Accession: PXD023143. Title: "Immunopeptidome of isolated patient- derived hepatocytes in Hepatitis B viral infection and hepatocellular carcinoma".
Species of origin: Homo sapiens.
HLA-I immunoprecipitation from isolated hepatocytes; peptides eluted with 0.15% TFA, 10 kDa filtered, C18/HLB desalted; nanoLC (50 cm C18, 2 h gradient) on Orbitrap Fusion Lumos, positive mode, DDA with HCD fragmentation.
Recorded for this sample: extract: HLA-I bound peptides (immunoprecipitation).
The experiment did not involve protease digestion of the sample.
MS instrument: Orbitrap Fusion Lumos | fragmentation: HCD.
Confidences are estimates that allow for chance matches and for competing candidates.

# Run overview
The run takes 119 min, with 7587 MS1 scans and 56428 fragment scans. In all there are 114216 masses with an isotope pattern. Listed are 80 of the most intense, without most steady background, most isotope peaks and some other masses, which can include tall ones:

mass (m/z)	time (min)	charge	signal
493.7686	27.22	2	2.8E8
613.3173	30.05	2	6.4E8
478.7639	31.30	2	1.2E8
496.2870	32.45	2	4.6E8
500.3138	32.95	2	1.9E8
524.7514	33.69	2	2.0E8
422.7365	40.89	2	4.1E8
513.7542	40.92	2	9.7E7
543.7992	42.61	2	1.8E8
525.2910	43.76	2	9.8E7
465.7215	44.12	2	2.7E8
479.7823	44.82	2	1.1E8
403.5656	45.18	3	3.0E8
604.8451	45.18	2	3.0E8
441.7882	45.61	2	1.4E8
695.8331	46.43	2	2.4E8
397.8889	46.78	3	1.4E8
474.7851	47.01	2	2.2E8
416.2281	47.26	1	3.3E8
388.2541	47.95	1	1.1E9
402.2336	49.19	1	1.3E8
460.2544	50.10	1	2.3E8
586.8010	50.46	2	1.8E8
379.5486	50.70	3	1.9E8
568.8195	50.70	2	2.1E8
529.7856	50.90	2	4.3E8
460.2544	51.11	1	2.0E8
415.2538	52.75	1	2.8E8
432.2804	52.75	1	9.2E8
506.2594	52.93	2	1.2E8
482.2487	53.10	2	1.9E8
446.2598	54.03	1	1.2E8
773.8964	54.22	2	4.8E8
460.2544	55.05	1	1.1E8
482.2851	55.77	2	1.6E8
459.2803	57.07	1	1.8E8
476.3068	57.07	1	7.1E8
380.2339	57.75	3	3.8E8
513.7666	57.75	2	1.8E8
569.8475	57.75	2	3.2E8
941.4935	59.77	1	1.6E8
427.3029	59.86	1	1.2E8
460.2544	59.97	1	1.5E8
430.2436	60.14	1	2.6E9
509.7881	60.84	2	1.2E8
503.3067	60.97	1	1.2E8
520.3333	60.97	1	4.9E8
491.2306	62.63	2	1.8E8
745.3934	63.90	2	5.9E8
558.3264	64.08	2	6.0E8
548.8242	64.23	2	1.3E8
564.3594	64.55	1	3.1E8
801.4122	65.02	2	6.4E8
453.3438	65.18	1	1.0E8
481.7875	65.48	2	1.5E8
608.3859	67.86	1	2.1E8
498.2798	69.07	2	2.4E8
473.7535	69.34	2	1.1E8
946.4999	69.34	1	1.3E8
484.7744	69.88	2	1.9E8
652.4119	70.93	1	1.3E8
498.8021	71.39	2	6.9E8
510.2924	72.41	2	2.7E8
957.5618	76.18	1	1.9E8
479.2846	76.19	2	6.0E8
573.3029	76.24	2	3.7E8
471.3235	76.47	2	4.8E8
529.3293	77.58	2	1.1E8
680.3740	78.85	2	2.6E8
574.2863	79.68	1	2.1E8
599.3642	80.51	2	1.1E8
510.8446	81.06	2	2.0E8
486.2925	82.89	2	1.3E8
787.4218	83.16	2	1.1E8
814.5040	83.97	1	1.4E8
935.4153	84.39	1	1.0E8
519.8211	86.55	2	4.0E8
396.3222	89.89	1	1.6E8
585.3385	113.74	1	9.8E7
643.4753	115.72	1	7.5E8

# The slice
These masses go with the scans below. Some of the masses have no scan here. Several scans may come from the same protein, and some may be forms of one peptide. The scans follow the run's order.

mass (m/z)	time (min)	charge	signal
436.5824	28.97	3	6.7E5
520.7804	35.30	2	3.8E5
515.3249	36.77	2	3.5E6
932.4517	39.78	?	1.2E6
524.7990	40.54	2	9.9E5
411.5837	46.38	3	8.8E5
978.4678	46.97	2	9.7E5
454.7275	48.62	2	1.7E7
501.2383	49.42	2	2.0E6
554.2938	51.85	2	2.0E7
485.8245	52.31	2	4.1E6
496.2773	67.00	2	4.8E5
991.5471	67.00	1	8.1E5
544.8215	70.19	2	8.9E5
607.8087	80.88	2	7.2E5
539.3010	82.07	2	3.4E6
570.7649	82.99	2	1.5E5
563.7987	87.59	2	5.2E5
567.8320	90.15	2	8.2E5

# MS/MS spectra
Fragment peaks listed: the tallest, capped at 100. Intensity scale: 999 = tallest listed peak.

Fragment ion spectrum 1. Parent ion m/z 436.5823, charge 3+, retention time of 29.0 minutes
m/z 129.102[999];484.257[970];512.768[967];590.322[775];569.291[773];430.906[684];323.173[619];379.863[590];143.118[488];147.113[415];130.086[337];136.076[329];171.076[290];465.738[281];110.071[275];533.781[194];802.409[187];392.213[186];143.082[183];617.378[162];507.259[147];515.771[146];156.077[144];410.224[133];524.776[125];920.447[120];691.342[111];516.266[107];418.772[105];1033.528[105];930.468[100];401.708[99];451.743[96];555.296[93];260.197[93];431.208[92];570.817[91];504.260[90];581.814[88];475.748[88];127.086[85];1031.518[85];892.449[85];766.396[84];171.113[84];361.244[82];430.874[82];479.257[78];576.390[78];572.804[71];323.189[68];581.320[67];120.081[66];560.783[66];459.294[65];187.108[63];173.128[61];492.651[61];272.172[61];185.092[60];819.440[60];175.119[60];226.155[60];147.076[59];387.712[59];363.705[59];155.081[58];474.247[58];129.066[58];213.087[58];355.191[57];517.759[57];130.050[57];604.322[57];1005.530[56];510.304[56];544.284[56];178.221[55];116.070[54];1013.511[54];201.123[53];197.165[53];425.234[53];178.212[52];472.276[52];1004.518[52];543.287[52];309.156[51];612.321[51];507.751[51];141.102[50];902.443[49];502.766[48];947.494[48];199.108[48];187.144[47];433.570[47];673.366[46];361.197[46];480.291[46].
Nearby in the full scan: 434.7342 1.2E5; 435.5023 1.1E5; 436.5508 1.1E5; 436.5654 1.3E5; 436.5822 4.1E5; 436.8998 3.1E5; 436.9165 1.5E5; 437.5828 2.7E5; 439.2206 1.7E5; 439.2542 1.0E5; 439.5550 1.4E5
Peak annotations: 129.102 y1-H2O, 130.086 y1-NH3, 136.076 Y immonium, 147.113 y1, 260.197 y2, 361.244 y3, 401.708 b6-NH3++, 410.224 b6++, 430.906 p-NH3+++, 465.738 b7-NH3++, 472.276 y4-NH3, 474.247 b7++, 510.304 b4-NH3, 515.771 b8-H2O++, 516.266 b8-NH3++, 524.776 b8++, 533.781 y8++, 572.804 b9-NH3++, 581.320 b9++, 581.814 y9-NH3++, 590.322 y9++, 673.366 b5-NH3, 802.409 b6-NH3, 819.440 b6, 892.449 y7-H2O, 930.468 b7-NH3, 947.494 b7, 1031.518 b8-NH3
Top hit: KIREYEQTLK, 99%

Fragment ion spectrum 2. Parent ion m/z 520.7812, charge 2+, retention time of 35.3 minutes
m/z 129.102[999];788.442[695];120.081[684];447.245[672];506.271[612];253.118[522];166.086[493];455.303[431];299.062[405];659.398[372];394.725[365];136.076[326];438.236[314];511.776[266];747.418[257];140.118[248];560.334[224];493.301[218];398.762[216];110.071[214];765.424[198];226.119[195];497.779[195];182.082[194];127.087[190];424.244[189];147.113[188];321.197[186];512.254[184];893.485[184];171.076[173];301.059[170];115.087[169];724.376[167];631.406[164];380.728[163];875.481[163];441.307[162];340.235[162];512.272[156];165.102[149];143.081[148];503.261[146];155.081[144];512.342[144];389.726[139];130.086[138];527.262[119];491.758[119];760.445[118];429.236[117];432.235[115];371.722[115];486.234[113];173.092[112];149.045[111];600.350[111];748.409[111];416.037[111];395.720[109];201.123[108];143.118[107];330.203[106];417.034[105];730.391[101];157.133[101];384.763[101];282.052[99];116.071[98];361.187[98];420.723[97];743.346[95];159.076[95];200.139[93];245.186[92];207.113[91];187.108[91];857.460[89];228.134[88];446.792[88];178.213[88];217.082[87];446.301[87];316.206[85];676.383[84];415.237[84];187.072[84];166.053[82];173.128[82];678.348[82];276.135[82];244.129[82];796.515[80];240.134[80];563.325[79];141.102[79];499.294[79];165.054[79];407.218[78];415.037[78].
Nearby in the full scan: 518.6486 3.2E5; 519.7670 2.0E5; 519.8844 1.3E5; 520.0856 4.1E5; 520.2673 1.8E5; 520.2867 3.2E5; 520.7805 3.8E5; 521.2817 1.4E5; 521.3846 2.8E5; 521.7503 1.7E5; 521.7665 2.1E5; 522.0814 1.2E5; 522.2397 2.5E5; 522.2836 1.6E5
Peak annotations: 120.081 F immonium, 166.086 y1, 253.118 y2, 276.135 b2, 321.197 b5-H2O++, 330.203 b5++, 394.725 b6++, 429.236 b7-H2O++, 432.235 b3, 438.236 b7++, 447.245 y7++, 511.776 p-H2O++, 512.272 p-NH3++, 560.334 b4, 631.406 a5, 659.398 b5, 747.418 y6-H2O, 760.445 a6, 765.424 y6, 788.442 b6, 857.460 b7-H2O, 875.481 b7, 893.485 y7
Top hit: FQRKVESF, 99%

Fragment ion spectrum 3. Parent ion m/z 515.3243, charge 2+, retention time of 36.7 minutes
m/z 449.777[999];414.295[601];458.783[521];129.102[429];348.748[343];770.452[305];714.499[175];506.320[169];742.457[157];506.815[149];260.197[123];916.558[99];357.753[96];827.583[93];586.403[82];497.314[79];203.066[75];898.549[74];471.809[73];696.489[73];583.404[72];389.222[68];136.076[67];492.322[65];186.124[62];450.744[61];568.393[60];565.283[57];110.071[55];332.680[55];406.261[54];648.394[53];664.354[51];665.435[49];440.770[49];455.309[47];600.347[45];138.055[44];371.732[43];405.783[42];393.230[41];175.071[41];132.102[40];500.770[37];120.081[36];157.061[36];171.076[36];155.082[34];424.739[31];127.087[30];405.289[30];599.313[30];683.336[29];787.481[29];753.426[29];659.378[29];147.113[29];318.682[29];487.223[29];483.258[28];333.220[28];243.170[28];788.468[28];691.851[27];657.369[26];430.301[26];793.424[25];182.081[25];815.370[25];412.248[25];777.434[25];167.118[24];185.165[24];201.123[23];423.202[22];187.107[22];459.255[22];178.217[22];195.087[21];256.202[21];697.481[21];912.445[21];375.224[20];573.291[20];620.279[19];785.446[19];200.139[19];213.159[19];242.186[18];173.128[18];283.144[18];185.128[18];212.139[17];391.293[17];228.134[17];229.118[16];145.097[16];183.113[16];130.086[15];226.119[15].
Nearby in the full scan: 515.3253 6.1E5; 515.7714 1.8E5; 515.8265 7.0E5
Peak annotations: 132.102 y1, 175.071 a2, 201.123 internal-DL-CO, 203.066 b2, 229.118 internal-DL, 242.186 y2-H2O, 243.170 y2-NH3, 260.197 y2, 357.753 y6++, 405.783 y7-NH3++, 414.295 y7++, 430.301 y4, 440.770 b8-H2O++, 449.777 b8++, 455.309 internal-LKRG, 471.809 y8++, 506.320 p-H2O++, 506.815 p-NH3++, 586.403 y5, 600.347 b5, 657.369 b6, 714.499 y6, 742.457 a7, 753.426 b7-NH3, 770.452 b7, 827.583 y7, 898.549 b8
Top hit: SDLKRGLKI, 99%

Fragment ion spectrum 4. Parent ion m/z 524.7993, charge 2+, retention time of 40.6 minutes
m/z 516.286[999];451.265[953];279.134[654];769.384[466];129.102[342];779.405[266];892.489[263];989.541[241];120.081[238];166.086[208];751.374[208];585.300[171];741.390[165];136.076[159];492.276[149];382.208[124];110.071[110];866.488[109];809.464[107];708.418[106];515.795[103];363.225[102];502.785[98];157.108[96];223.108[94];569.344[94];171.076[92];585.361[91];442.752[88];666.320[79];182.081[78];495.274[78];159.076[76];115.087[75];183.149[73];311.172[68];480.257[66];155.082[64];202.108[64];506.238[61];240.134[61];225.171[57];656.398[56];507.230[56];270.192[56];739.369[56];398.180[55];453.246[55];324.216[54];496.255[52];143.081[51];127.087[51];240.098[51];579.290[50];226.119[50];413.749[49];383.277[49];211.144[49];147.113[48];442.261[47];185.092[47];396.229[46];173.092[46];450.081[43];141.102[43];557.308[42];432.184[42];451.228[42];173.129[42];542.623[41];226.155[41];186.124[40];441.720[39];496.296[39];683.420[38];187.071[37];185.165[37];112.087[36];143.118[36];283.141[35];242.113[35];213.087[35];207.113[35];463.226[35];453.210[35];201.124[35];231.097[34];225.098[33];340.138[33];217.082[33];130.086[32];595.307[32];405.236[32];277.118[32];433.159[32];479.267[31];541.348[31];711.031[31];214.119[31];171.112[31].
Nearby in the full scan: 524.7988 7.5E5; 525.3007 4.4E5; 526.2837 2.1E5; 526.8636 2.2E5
Peak annotations: 112.087 R-NH3 immonium, 120.081 F immonium, 166.086 y1, 223.108 y2, 270.192 b2, 363.225 b6++, 383.277 b3, 405.236 b7-NH3++, 413.749 b7++, 442.261 b8++, 463.226 y4-NH3, 480.257 y4, 515.795 p-H2O++, 516.286 p-NH3++, 541.348 a5, 569.344 b5, 666.320 y6, 708.418 b6-NH3, 779.405 y7, 809.464 b7-NH3, 866.488 b8-NH3, 892.489 y8
Top hit: RIIGERTGF, 99%

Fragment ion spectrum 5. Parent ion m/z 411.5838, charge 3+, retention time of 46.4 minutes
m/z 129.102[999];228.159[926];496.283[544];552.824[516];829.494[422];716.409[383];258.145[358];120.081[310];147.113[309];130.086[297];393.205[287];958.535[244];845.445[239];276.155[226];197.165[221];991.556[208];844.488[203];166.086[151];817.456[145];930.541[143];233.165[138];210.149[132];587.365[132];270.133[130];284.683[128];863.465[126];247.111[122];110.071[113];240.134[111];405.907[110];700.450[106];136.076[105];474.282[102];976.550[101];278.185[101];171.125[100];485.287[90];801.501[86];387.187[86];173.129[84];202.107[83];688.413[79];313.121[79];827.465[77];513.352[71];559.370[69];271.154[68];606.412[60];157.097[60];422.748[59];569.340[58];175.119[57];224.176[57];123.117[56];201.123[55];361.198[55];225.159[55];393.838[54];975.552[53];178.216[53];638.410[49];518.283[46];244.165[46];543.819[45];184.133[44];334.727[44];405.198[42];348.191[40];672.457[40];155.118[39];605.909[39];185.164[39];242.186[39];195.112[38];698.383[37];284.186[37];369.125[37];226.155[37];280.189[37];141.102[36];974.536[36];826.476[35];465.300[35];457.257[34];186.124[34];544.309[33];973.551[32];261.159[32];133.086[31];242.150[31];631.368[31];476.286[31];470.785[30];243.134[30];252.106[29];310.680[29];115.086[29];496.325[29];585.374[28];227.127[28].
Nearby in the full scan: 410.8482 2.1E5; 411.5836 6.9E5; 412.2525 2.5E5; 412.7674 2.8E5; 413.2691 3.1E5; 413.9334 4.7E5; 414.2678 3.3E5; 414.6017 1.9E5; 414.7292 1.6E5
Peak annotations: 120.081 F immonium, 129.102 y1-H2O, 130.086 y1-NH3, 147.113 y1, 186.124 b3-H2O++, 224.176 b2-H2O, 225.159 b2-NH3, 242.186 b2, 258.145 y2-H2O, 276.155 y2, 361.198 internal-FGR, 387.187 y3-H2O, 405.198 y3, 405.907 p-NH3+++, 422.748 y7++, 470.785 b8-NH3++, 474.282 internal-LFGR, 496.283 y8++, 518.283 y4, 543.819 b9++, 544.309 y9-NH3++, 552.824 y9++, 631.368 y5, 826.476 y7-H2O, 827.465 y7-NH3, 844.488 y7, 973.551 y8-H2O, 974.536 y8-NH3, 991.556 y8
Top hit: KLFGRILEEK, 99%

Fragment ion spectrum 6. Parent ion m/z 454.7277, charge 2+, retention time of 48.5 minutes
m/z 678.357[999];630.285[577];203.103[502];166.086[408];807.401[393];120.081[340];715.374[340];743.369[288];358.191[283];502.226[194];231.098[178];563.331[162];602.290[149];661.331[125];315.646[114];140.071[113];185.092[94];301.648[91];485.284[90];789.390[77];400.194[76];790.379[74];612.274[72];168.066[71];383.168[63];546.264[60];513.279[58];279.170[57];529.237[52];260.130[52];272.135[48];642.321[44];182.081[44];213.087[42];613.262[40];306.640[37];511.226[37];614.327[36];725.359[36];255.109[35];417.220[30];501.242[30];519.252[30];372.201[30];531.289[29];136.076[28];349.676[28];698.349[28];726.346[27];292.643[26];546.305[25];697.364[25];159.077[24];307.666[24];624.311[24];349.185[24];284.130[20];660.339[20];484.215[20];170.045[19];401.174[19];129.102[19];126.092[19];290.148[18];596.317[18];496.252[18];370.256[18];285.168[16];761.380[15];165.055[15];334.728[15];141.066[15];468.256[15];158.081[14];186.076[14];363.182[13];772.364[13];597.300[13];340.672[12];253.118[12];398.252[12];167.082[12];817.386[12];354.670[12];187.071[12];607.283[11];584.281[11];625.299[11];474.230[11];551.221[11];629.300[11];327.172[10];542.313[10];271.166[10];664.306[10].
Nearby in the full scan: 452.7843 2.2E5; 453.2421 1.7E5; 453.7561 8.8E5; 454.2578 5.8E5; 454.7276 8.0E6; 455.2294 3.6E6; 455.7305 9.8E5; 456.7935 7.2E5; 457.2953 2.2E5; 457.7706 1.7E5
Peak annotations: 120.081 F immonium, 166.086 y1, 203.103 a2, 213.087 b2-H2O, 231.098 b2, 272.135 internal-DR, 279.170 y2, 285.168 internal-RQ, 306.640 b5-H2O++, 315.646 b5++, 363.182 b6-H2O++, 398.252 internal-RQL, 400.194 internal-DRQ, 474.230 a4, 484.215 b4-H2O, 502.226 b4, 513.279 internal-DRQL, 529.237 internal-EDRQ, 546.305 y4-NH3, 563.331 y4, 602.290 a5, 612.274 b5-H2O, 613.262 b5-NH3, 630.285 b5, 661.331 y5-NH3, 678.357 y5, 715.374 a6, 725.359 b6-H2O, 726.346 b6-NH3, 743.369 b6, 789.390 y6-H2O, 790.379 y6-NH3, 807.401 y6
Top hit: TEDRQLF, 90%

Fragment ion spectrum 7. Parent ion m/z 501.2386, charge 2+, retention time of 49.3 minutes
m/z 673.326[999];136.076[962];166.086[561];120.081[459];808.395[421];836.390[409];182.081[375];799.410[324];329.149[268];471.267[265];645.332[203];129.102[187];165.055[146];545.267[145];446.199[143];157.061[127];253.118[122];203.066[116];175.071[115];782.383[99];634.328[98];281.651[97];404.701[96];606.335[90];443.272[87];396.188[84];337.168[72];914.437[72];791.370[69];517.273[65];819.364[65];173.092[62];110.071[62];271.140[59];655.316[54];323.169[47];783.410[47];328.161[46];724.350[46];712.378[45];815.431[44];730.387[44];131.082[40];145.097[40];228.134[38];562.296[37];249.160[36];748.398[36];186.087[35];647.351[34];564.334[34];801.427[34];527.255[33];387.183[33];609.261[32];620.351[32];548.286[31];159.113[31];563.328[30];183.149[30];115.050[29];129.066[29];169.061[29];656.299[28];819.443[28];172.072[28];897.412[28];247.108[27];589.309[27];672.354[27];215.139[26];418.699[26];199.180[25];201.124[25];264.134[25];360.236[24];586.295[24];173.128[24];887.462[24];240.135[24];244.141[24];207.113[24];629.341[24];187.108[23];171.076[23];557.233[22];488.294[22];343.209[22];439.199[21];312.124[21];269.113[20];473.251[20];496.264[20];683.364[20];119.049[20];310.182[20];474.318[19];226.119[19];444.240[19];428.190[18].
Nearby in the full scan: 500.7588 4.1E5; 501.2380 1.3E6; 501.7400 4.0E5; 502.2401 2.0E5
Peak annotations: 120.081 F immonium, 136.076 Y immonium, 166.086 y1, 175.071 a2, 203.066 b2, 228.134 internal-VQ, 244.141 internal-SR, 264.134 b5-H2O++, 328.161 b6-H2O++, 329.149 y2, 337.168 b6++, 343.209 internal-SRV, 418.699 b7++, 428.190 b4-H2O, 439.199 y3-H2O, 446.199 b4, 471.267 internal-SRVQ, 517.273 a5, 527.255 b5-H2O, 545.267 b5, 645.332 a6, 655.316 b6-H2O, 656.299 b6-NH3, 673.326 b6, 712.378 y5, 782.383 y6-NH3, 799.410 y6, 808.395 a7, 819.364 b7-NH3, 836.390 b7, 897.412 y7-NH3, 914.437 y7
Top hit: SDSRVQYF, 99%
Probably co-isolated: GQKFSVTAY (2+, m/z 500.76): 182.081 y1, 186.087 b2, 253.118 y2, 548.286 b5, 647.351 b6, 748.398 b7, 815.431 y7

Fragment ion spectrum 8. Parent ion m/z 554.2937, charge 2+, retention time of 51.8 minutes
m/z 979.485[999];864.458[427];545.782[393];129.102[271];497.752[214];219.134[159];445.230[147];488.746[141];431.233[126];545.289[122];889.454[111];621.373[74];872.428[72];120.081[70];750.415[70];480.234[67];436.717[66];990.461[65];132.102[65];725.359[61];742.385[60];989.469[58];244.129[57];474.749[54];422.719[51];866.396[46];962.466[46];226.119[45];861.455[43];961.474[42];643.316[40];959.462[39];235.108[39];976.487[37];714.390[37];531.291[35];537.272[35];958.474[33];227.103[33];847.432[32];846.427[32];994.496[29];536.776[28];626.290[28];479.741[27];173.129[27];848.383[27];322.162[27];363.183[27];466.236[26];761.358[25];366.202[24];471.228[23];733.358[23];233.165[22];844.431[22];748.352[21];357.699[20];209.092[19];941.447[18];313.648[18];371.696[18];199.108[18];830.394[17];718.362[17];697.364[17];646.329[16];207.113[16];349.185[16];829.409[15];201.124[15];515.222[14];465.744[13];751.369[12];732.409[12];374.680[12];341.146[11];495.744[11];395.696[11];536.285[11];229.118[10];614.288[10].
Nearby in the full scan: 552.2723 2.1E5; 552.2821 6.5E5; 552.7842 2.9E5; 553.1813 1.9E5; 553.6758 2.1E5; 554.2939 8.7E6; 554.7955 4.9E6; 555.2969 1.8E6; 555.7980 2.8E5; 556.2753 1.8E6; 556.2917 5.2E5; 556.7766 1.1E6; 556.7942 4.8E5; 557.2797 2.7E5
Peak annotations: 120.081 F immonium, 132.102 y1, 201.124 y2-H2O, 219.134 y2, 226.119 b2-H2O, 227.103 b2-NH3, 235.108 b4-H2O++, 244.129 b2, 313.648 b5-NH3++, 322.162 b5++, 341.146 b3-NH3, 363.183 b6-NH3++, 366.202 y3, 371.696 b6++, 436.717 b7-NH3++, 445.230 b7++, 479.741 b8-H2O++, 480.234 b8-NH3++, 488.746 b8++, 515.222 internal-DNER, 545.289 p-H2O++, 545.782 p-NH3++, 621.373 y5, 626.290 b5-NH3, 643.316 b5, 714.390 a6, 725.359 b6-NH3, 732.409 y6-H2O, 742.385 b6, 750.415 y6, 847.432 y7-NH3, 861.455 a7, 864.458 y7, 872.428 b7-NH3, 889.454 b7, 958.474 b8-H2O, 959.462 b8-NH3, 961.474 y8-H2O, 962.466 y8-NH3, 976.487 b8, 979.485 y8
Top hit: KDNERVFSL, 99%

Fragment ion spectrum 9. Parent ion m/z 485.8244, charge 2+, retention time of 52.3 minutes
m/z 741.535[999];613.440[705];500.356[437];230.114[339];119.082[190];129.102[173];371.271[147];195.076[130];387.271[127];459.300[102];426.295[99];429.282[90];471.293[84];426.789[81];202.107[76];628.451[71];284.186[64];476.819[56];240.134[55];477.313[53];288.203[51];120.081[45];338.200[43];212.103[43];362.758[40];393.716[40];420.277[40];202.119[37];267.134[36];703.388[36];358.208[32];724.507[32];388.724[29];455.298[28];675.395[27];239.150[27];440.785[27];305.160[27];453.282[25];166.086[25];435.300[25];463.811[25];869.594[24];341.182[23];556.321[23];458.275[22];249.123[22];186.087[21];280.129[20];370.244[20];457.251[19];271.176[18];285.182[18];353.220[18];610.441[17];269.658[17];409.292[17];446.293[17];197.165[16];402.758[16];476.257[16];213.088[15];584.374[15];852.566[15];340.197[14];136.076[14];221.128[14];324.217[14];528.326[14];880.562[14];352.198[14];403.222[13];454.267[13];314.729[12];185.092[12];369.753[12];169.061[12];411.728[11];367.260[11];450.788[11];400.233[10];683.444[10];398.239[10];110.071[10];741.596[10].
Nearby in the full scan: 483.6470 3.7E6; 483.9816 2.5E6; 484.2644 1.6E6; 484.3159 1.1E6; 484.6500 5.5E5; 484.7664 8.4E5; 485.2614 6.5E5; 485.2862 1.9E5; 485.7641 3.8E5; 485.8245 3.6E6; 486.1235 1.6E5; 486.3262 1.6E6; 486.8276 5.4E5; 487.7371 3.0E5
Peak annotations: 202.119 a2, 212.103 b2-H2O, 213.088 b2-NH3, 230.114 b2, 271.176 y2-NH3, 288.203 y2, 340.197 b3-H2O, 341.182 b3-NH3, 358.208 b3, 362.758 y6-NH3++, 370.244 y3-NH3, 371.271 y6++, 387.271 y3, 420.277 b7++, 426.789 y7-NH3++, 435.300 y7++, 453.282 b4-H2O, 454.267 b4-NH3, 471.293 b4, 476.819 p-H2O++, 477.313 p-NH3++, 500.356 y4, 584.374 b5, 613.440 y5, 683.444 b6, 724.507 y6-NH3, 741.535 y6, 852.566 y7-NH3, 869.594 y7
Top hit: TQKLLVRL, 99%

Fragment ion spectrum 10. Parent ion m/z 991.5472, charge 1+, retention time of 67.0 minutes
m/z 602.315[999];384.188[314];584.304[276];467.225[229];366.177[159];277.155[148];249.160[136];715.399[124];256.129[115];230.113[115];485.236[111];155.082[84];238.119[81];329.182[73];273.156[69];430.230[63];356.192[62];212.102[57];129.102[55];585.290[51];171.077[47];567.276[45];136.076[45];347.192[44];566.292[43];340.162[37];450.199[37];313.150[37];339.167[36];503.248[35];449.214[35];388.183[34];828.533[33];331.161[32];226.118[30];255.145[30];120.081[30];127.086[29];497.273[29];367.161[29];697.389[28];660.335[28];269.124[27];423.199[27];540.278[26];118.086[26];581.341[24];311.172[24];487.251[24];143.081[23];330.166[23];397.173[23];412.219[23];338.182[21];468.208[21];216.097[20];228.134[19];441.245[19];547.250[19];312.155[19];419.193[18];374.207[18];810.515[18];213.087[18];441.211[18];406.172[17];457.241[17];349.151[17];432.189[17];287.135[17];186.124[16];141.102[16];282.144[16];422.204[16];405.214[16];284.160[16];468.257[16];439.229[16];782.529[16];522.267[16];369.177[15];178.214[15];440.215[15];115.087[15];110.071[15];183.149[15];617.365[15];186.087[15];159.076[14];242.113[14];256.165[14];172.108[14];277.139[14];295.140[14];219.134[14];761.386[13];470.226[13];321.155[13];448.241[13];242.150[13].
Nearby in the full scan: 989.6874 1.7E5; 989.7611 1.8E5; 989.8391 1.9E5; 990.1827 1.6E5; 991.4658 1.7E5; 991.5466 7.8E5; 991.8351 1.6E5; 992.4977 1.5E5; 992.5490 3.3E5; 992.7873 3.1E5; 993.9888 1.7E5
Peak annotations: 118.086 y1, 136.076 Y immonium, 219.134 y2, 238.119 internal-PGT-H2O, 249.160 a2, 256.129 internal-PGT, 269.124 internal-GTQ-H2O, 277.155 b2, 287.135 internal-GTQ, 313.150 internal-TQT-H2O, 329.182 y3-H2O, 331.161 internal-TQT, 347.192 y3, 384.188 internal-PGTQ, 388.183 internal-GTQT, 430.230 y4-H2O, 448.241 y4, 485.236 internal-PGTQT, 487.251 y5-H2O, 584.304 y6-H2O, 585.290 y6-NH3, 602.315 y6, 697.389 y7-H2O, 715.399 y7
Top hit: YIIPGTQTV, 99%

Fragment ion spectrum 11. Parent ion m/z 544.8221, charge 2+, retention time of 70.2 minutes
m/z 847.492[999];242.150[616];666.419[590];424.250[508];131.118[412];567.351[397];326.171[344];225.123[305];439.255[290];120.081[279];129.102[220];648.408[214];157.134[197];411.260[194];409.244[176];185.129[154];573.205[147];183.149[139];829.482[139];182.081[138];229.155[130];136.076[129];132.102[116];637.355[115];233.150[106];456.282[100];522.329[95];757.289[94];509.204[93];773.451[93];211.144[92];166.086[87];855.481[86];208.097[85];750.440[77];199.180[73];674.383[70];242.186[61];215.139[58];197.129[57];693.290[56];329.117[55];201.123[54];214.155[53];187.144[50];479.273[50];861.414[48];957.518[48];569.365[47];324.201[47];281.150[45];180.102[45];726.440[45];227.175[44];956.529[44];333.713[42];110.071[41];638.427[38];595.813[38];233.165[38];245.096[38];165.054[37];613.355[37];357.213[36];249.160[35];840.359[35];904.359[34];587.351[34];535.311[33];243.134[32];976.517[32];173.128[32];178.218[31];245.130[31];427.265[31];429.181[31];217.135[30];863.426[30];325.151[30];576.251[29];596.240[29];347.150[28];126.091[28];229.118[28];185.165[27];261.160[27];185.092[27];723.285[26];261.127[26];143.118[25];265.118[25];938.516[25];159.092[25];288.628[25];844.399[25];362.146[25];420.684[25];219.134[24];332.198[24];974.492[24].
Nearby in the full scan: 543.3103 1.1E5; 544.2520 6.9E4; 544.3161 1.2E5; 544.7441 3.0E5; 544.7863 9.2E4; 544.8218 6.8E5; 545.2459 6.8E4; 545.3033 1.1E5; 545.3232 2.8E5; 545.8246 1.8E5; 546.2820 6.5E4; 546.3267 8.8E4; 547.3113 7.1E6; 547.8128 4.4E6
Peak annotations: 136.076 Y immonium, 182.081 y1, 214.155 a2, 225.123 b2-NH3, 242.150 b2, 281.150 y2, 326.171 internal-PLD, 357.213 internal-DIK, 409.244 y3, 424.250 y7++, 439.255 internal-PLDI, 456.282 internal-DIKV, 479.273 y8-H2O++, 522.329 y4, 567.351 internal-PLDIK, 637.355 y5, 666.419 internal-PLDIKV, 750.440 y6, 829.482 y7-H2O, 847.492 y7
Top hit: LQPLDIKVY, 99%

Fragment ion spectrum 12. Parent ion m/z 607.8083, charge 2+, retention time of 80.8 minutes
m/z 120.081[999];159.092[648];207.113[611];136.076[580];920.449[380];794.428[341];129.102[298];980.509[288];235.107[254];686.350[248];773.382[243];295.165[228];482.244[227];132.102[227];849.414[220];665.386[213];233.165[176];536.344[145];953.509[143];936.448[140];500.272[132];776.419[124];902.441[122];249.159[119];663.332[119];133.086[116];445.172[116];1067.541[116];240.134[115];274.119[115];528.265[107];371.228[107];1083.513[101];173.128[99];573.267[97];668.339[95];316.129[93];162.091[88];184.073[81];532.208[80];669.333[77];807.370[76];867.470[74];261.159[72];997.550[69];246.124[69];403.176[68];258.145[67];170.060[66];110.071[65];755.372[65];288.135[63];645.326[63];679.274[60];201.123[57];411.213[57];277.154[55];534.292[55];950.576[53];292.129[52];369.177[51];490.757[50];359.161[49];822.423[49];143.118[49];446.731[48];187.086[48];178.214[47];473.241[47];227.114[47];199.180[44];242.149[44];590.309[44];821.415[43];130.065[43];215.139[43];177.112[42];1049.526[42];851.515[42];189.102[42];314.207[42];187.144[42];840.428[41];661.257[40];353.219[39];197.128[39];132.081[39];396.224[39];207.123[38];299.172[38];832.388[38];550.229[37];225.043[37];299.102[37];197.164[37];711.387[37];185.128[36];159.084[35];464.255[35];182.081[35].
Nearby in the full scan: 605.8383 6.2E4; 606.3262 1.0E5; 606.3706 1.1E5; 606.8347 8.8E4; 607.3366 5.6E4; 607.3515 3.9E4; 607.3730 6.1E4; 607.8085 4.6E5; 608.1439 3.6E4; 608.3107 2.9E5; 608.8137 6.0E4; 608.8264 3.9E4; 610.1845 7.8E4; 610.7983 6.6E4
Peak annotations: 120.081 F immonium, 132.102 y1, 136.076 Y immonium, 159.092 W immonium, 207.113 a2, 235.107 b2, 240.134 internal-EK-H2O, 246.124 internal-SW-CO, 258.145 internal-EK, 274.119 internal-SW, 277.154 y2-H2O, 288.135 internal-WE-CO, 295.165 y2, 316.129 internal-WE, 353.219 internal-EKL-H2O, 371.228 internal-EKL, 403.176 b3-H2O, 445.172 internal-WEE, 482.244 y7-NH3++, 490.757 y7++, 500.272 internal-EEKL, 534.292 internal-EKLY, 536.344 y4, 550.229 b4, 573.267 internal-WEEK, 661.257 b5-H2O, 665.386 y5, 679.274 b5, 776.419 y6-H2O, 794.428 y6, 807.370 b6, 902.441 b7-H2O, 920.449 b7, 980.509 y7, 1049.526 y8-H2O, 1067.541 y8, 1083.513 b8
Top hit: FSWEEKLYL, 99%

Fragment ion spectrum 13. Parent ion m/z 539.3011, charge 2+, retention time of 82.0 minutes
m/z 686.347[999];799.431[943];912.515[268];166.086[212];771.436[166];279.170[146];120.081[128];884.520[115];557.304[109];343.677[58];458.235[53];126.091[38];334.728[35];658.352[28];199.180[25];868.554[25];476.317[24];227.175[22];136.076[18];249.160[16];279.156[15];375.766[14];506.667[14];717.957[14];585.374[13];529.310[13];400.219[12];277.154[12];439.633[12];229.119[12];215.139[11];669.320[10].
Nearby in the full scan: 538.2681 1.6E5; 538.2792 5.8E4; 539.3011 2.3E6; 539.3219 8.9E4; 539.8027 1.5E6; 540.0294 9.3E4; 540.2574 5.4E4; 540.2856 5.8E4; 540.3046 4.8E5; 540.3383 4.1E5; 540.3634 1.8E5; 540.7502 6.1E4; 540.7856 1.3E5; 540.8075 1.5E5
Peak annotations: 120.081 F immonium, 166.086 y1, 199.180 internal-IL-CO, 227.175 internal-IL, 229.119 internal-VE, 279.156 b5++, 279.170 y2, 343.677 b6++, 400.219 b7++, 458.235 b4, 529.310 a5, 557.304 b5, 658.352 a6, 669.320 b6-NH3, 686.347 b6, 771.436 a7, 799.431 b7, 884.520 a8, 912.515 b8
Top hit: RDSVVEILF, 99%

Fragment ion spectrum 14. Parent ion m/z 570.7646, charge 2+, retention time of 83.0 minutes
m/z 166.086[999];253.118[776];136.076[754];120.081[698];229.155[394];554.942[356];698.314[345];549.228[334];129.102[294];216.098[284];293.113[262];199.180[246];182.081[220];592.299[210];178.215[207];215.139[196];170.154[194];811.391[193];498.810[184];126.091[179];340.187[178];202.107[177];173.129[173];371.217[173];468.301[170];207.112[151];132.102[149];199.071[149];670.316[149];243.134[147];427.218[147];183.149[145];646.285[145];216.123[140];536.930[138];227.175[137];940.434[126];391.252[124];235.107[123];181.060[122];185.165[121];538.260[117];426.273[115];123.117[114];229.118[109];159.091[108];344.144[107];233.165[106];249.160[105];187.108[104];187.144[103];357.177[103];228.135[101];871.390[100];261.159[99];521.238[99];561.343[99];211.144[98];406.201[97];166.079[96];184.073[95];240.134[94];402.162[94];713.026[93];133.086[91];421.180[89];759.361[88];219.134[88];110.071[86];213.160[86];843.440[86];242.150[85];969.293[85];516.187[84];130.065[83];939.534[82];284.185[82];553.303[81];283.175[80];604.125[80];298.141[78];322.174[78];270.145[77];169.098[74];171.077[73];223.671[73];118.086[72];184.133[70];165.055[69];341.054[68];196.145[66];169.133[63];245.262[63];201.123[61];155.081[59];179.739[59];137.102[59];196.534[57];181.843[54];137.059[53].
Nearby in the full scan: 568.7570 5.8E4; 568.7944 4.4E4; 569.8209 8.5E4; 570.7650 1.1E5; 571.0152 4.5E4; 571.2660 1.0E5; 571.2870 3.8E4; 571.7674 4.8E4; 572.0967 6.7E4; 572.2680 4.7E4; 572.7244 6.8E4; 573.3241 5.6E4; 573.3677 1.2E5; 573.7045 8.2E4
Peak annotations: 120.081 F immonium, 166.086 y1, 199.071 b2-NH3, 216.098 b2, 235.107 y2-H2O, 253.118 y2, 322.174 internal-PLE-H2O, 340.187 internal-PLE, 402.162 b4, 427.218 internal-PLES, 521.238 a5, 549.228 b5, 592.299 y5, 646.285 b6, 759.361 b7, 871.390 b8-NH3
Top hit: SQADFPLESF, 99%

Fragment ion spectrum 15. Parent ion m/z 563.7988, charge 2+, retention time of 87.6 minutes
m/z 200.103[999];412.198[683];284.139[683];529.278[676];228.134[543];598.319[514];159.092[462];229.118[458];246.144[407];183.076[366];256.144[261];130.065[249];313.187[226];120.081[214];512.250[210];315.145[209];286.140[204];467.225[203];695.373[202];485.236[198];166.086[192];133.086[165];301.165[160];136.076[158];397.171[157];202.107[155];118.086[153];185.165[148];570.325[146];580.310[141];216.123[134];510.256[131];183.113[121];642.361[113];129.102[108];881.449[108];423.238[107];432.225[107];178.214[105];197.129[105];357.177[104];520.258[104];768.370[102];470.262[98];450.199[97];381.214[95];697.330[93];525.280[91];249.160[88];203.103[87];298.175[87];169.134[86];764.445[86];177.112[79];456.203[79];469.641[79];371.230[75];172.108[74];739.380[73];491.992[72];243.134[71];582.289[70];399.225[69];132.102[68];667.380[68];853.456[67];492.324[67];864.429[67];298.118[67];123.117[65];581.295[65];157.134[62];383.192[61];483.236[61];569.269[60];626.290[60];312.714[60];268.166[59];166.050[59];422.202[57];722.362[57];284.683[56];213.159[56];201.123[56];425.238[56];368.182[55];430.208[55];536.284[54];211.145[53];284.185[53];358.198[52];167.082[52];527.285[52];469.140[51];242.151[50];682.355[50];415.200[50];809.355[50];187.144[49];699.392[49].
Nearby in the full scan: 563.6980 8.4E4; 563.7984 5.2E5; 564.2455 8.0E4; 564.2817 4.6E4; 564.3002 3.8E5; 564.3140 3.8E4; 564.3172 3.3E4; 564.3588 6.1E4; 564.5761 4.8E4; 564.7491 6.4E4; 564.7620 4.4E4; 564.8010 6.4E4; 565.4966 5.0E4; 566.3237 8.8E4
Peak annotations: 118.086 y1, 159.092 W immonium, 172.108 a2, 183.076 b2-NH3, 200.103 b2, 228.134 y2-H2O, 229.118 y2-NH3, 246.144 y2, 286.140 internal-LGD, 313.187 b3, 383.192 internal-GDLP, 399.225 internal-LGDL, 412.198 internal-PWQ, 415.200 y3-NH3, 432.225 y3, 467.225 b5-H2O, 485.236 b5, 512.250 y4-NH3, 525.280 internal-LPWQ, 529.278 y4, 570.325 a6, 580.310 b6-H2O, 581.295 b6-NH3, 598.319 b6, 642.361 y5, 667.380 a7, 695.373 b7, 739.380 y6-H2O, 853.456 a8, 864.429 b8-NH3, 881.449 b8
Top hit: AQLGDLPWQV, 99%

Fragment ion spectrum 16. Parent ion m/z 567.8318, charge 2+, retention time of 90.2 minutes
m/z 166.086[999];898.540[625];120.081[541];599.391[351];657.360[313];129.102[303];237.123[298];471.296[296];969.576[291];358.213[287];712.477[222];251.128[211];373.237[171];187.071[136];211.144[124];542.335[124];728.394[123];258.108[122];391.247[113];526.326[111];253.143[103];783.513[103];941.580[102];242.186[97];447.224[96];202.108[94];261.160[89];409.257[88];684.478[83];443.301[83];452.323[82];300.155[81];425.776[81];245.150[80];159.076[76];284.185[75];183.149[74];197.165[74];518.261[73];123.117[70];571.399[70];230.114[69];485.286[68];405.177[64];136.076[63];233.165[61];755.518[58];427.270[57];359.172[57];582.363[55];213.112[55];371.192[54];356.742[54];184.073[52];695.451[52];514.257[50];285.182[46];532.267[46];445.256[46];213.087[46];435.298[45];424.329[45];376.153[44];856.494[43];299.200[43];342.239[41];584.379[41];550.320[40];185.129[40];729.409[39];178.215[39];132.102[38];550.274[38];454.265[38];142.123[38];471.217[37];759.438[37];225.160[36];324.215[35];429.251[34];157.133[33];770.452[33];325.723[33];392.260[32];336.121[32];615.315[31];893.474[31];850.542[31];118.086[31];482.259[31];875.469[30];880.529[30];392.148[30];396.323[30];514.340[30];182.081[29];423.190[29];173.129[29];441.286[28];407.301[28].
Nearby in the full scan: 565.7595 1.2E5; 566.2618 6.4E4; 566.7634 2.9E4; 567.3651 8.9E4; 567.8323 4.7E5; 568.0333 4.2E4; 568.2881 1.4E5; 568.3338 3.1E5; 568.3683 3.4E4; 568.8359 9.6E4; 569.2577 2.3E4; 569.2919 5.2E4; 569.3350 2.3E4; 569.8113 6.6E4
Peak annotations: 120.081 F immonium, 157.133 internal-IA-CO, 159.076 internal-AD-CO, 166.086 y1, 183.149 internal-LP-CO, 185.129 internal-IA, 187.071 internal-AD, 211.144 internal-LP, 225.160 b2-NH3, 233.165 internal-IF-CO, 237.123 y2, 242.186 b2, 258.108 internal-ADA, 261.160 internal-IF, 300.155 internal-IAD, 356.742 b6++, 358.213 internal-PIF, 371.192 internal-IADA, 392.260 b7++, 405.177 y4-H2O, 423.190 y4, 424.329 a4, 435.298 b4-NH3, 447.224 internal-FIAD, 452.323 b4, 471.296 internal-LPIF, 518.261 y5-H2O, 542.335 internal-PIFIA, 571.399 a5, 582.363 b5-NH3, 599.391 b5, 657.360 internal-PIFIAD, 684.478 a6, 695.451 b6-NH3, 712.477 b6, 755.518 a7, 783.513 b7, 875.469 y8-H2O, 880.529 b8-H2O, 893.474 y8, 898.540 b8, 941.580 a9, 969.576 b9
Top hit: KLPIFIADAF, 99%

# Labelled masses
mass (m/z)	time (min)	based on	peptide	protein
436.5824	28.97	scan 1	KIREYEQTLK	CUX1
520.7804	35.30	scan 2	FQRKVESF	DAO
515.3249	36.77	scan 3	SDLKRGLKI	ACTR10
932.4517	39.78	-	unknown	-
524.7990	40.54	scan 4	RIIGERTGF	DAO
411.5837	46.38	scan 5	KLFGRILEEK	DAO
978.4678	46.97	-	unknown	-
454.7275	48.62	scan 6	TEDRQLF	-
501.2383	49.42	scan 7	SDSRVQYF	HECTD3
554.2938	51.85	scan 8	KDNERVFSL	CFI
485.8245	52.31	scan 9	TQKLLVRL	PBLD
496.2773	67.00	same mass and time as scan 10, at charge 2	YIIPGTQTV	DAO
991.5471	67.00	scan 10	YIIPGTQTV	DAO
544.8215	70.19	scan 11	LQPLDIKVY	DAO
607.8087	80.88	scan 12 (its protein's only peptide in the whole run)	FSWEEKLYL	HPX (rests on one peptide)
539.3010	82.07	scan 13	RDSVVEILF	ACTR10
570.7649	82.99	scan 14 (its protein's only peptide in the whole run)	SQADFPLESF	ATG4D (rests on one peptide)
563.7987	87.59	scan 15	AQLGDLPWQV	CFI
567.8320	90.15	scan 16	KLPIFIADAF	PBLD

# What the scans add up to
- Scans 2, 4, 5, 10 and 11: 5 peptides of D-amino-acid oxidase (DAO, P14920). These scans cover residues 27-35, 160-167, 228-236, 274-282 and 328-337 of its 347 residues.
- Scans 3 and 13: 2 peptides of Actin-related protein 10 (ACTR10, Q9NZ32). These scans cover residues 218-226 and 263-271 of its 417 residues.
- Scans 8 and 15: 2 peptides of Complement factor I (CFI, P05156). These scans cover residues 346-355 and 476-484 of its 583 residues.
- Scans 9 and 16: 2 peptides of Phenazine biosynthesis-like domain-containing protein (PBLD, P30039). These scans cover residues 2-11 and 158-165 of its 288 residues.